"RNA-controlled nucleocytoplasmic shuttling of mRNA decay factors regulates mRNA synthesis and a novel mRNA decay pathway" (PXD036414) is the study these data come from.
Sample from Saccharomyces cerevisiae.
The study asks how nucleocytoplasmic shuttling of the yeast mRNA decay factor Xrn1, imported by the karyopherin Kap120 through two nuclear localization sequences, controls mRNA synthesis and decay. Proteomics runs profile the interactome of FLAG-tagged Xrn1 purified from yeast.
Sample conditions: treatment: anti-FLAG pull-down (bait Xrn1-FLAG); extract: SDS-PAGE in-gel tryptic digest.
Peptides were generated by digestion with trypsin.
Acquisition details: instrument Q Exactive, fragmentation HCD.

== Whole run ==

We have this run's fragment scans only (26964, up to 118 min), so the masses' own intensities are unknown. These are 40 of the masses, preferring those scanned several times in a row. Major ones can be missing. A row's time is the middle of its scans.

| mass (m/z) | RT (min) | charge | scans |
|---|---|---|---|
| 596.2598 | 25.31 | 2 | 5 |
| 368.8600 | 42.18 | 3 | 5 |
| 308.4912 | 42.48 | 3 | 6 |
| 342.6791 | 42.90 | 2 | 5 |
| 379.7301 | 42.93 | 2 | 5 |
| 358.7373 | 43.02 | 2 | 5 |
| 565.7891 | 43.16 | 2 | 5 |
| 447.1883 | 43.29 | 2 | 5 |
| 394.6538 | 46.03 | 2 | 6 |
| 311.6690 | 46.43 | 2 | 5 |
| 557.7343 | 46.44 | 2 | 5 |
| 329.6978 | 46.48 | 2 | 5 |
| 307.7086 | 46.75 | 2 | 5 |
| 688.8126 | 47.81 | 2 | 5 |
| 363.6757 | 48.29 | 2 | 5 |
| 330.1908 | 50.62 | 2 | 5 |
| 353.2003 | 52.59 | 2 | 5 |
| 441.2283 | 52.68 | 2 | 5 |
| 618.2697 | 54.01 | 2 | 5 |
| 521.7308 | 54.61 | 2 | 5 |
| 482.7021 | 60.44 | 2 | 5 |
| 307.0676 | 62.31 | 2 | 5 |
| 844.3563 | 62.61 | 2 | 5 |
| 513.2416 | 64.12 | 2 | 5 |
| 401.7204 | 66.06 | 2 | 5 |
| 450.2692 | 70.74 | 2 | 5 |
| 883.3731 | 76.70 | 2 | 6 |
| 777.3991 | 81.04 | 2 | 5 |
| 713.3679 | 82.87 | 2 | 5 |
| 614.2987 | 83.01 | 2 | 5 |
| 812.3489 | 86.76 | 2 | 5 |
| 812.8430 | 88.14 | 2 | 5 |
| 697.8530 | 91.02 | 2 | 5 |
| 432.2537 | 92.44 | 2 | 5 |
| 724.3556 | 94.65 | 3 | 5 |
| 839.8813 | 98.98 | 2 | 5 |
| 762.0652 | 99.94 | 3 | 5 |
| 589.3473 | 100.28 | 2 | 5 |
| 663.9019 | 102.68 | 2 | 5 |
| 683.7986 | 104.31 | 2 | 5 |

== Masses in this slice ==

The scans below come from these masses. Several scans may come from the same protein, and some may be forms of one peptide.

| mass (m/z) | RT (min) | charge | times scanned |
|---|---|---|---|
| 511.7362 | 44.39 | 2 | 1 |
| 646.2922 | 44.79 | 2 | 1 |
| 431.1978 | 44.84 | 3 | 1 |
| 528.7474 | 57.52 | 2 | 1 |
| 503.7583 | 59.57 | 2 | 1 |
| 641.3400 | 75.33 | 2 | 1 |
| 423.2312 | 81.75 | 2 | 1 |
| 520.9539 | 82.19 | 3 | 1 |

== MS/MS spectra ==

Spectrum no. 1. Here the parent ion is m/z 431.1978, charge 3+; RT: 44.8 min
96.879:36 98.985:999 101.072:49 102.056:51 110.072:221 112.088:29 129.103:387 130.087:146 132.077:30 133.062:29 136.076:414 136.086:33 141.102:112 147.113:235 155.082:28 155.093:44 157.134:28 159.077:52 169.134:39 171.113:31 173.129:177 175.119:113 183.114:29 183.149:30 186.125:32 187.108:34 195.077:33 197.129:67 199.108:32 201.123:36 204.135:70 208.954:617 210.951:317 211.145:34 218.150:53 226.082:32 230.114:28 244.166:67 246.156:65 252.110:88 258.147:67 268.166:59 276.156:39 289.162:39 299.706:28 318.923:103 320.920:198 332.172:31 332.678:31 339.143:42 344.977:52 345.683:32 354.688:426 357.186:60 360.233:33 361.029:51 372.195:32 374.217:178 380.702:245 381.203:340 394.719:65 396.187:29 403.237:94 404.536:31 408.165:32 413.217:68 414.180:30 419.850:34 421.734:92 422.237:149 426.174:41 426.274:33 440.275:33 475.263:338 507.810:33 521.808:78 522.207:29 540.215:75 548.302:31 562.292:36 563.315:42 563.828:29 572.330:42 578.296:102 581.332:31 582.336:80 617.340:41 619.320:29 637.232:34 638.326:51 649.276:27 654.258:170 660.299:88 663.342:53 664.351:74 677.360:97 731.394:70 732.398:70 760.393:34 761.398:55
Best hit: HNSSNNYTQAR (secure)
Source protein: RNA polymerase II degradation factor 1 (DEF1, P35732)
Ions assigned: 101.072 -> Imm-Q | 110.072 -> Imm-H | 112.088 -> Imm-R-NH3 | 136.076 -> Imm-Y | 175.119 -> y1 | 246.156 -> y2 | 252.110 -> b2 | 339.143 -> b3 | 357.186 -> y3-NH3 | 374.217 -> y3 | 408.165 -> b4-H2O | 426.174 -> b4 | 475.263 -> y4 | 522.207 -> b5-H2O | 540.215 -> b5 | 637.232 -> b6-NH3 | 638.326 -> y5 | 654.258 -> b6

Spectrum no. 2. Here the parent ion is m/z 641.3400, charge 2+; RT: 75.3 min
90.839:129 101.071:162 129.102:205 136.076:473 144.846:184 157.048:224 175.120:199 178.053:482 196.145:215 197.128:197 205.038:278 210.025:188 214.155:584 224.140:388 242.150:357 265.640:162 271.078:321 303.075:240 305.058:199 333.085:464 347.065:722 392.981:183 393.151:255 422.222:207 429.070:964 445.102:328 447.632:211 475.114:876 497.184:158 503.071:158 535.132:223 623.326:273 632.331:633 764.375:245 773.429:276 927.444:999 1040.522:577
Best hit: QLIYNDISSTK (secure)
Source protein: Nicotinamide/nicotinic acid mononucleotide adenylyltransferase 1 (NMA1, Q06178) (or a close relative)
Ions assigned: 101.071 -> a1 | 129.102 -> y1-H2O | 136.076 -> Imm-Y | 214.155 -> a2 | 224.140 -> b2-H2O | 242.150 -> b2 | 422.222 -> y4 | 632.331 -> b5 | 764.375 -> y7 | 927.444 -> y8 | 1040.522 -> y9

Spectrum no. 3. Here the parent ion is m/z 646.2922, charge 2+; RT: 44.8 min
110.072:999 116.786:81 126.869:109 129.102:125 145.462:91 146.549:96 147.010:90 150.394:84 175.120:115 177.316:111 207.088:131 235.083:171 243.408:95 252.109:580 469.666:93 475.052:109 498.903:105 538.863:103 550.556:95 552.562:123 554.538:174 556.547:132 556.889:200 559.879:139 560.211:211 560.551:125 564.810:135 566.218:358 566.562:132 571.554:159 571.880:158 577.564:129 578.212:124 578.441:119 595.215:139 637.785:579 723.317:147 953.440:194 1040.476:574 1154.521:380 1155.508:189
Best hit: HNSSNNYTQAR (probable)
Source protein: RNA polymerase II degradation factor 1 (DEF1, P35732)
Ions assigned: 110.072 -> Imm-H | 175.120 -> y1 | 235.083 -> b2-NH3 | 252.109 -> b2 | 637.785 -> p-NH3++ | 953.440 -> y8 | 1040.476 -> y9 | 1154.521 -> y10

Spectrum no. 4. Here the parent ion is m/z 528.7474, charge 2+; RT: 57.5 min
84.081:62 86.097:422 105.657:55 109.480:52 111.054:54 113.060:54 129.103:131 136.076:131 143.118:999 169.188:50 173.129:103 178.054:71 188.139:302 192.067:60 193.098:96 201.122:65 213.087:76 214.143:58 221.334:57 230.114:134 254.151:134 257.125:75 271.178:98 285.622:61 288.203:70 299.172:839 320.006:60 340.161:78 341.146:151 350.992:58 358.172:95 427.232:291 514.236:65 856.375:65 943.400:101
Best hit: ISSSEDFSGK (uncertain)
Source protein: AP-2 complex subunit alpha (APL3, P38065), if the peptide is right
Ions assigned: 84.081 -> Imm-K-NH3 | 86.097 -> Imm-L/I | 129.103 -> y1-H2O | 173.129 -> a2 | 201.122 -> b2 | 856.375 -> y8 | 943.400 -> y9

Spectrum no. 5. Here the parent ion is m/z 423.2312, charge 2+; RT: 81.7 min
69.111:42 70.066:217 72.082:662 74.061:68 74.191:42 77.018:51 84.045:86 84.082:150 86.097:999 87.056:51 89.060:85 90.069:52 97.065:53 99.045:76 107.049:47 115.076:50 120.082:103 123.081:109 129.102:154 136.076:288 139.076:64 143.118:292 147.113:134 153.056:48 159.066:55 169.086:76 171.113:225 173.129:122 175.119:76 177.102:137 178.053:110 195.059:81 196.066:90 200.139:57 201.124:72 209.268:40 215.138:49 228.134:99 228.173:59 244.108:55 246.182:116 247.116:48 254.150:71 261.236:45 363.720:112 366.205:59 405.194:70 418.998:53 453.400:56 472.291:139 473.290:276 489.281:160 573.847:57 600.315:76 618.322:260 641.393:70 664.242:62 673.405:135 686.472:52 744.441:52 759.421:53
Best hit: GGLEGWVK (secure)
Source protein: Homoaconitase, mitochondrial (LYS4, P49367)
Ions assigned: 72.082 -> Imm-V | 84.045 -> Imm-E-H2O | 84.082 -> Imm-K-NH3 | 86.097 -> Imm-L/I | 87.056 -> a2 | 129.102 -> y1-H2O | 147.113 -> y1 | 200.139 -> a3 | 228.134 -> b3 | 246.182 -> y2 | 366.205 -> y6++ | 489.281 -> y4 | 600.315 -> y5-H2O | 618.322 -> y5

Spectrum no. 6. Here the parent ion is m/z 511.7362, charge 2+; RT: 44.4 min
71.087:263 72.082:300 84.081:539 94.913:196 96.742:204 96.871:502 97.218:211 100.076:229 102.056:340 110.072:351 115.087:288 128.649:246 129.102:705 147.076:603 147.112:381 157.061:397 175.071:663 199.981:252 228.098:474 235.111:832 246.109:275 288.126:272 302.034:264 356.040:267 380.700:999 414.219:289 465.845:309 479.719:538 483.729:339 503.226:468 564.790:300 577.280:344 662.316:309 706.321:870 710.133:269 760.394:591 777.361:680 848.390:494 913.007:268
Best hit: SSAAETEAEK (secure)
Source protein: Mitochondrial distribution and morphology protein 38 (MDM38, Q08179)
Ions assigned: 84.081 -> Imm-K-NH3 | 102.056 -> Imm-E | 129.102 -> y1-H2O | 147.076 -> a2 | 147.112 -> y1 | 157.061 -> b2-H2O | 175.071 -> b2 | 228.098 -> b3-H2O | 246.109 -> b3 | 503.226 -> p-NH3++ | 577.280 -> y5 | 706.321 -> y6 | 777.361 -> y7 | 848.390 -> y8

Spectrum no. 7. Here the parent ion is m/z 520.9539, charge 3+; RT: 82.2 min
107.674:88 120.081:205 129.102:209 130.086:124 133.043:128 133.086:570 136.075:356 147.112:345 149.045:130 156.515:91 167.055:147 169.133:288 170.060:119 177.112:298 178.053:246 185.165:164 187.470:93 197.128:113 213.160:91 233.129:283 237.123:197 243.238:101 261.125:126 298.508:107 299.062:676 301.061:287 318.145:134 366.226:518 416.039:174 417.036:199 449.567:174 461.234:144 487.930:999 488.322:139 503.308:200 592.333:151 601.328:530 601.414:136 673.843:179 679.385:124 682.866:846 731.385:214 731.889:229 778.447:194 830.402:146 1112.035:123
Best hit: VPYGANIDIRDSIK (probable)
Source protein: GPN-loop GTPase 1 (NPA3, P47122)
Ions assigned: 129.102 -> y1-H2O | 130.086 -> y1-NH3 | 136.075 -> Imm-Y | 147.112 -> y1 | 169.133 -> a2 | 197.128 -> b2 | 318.145 -> internal PYG | 366.226 -> y6++ | 487.930 -> y13+++ | 601.328 -> y11++ | 682.866 -> y12++ | 731.385 -> y13++ | 731.889 -> y13++ iso1 | 830.402 -> b8

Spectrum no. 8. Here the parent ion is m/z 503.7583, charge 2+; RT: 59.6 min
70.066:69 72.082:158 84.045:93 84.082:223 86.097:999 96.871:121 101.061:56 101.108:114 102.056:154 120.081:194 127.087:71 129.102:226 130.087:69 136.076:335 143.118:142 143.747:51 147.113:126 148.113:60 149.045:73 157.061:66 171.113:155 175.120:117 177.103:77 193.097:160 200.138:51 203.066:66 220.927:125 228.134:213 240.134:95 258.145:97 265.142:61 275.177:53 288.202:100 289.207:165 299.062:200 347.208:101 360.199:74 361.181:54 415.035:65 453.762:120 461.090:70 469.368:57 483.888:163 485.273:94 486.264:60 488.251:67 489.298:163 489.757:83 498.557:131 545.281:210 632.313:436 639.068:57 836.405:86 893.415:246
Best hit: LGGFSGQGQR (secure)
Source protein: UBX domain-containing protein 1 (SHP1, P34223)
Ions assigned: 84.045 -> Imm-Q-NH3 | 86.097 -> Imm-L/I | 120.081 -> Imm-F | 143.118 -> a2 | 171.113 -> b2 | 175.120 -> y1 | 200.138 -> a3 | 228.134 -> b3 | 360.199 -> y3 | 545.281 -> y5 | 632.313 -> y6 | 836.405 -> y8 | 893.415 -> y9

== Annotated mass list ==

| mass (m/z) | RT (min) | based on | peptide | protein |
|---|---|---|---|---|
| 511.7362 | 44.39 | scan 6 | SSAAETEAEK | MDM38 |
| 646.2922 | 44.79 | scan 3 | HNSSNNYTQAR | DEF1 |
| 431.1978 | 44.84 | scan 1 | HNSSNNYTQAR | DEF1 |
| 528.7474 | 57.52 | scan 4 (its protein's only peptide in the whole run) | ISSSEDFSGK (uncertain) | APL3, if the peptide is right (rests on one peptide) |
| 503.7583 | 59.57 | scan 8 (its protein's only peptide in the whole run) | LGGFSGQGQR | SHP1 (rests on one peptide) |
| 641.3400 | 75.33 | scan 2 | QLIYNDISSTK | NMA1 (or a close relative) |
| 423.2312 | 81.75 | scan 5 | GGLEGWVK | LYS4 |
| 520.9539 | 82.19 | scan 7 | VPYGANIDIRDSIK | NPA3 |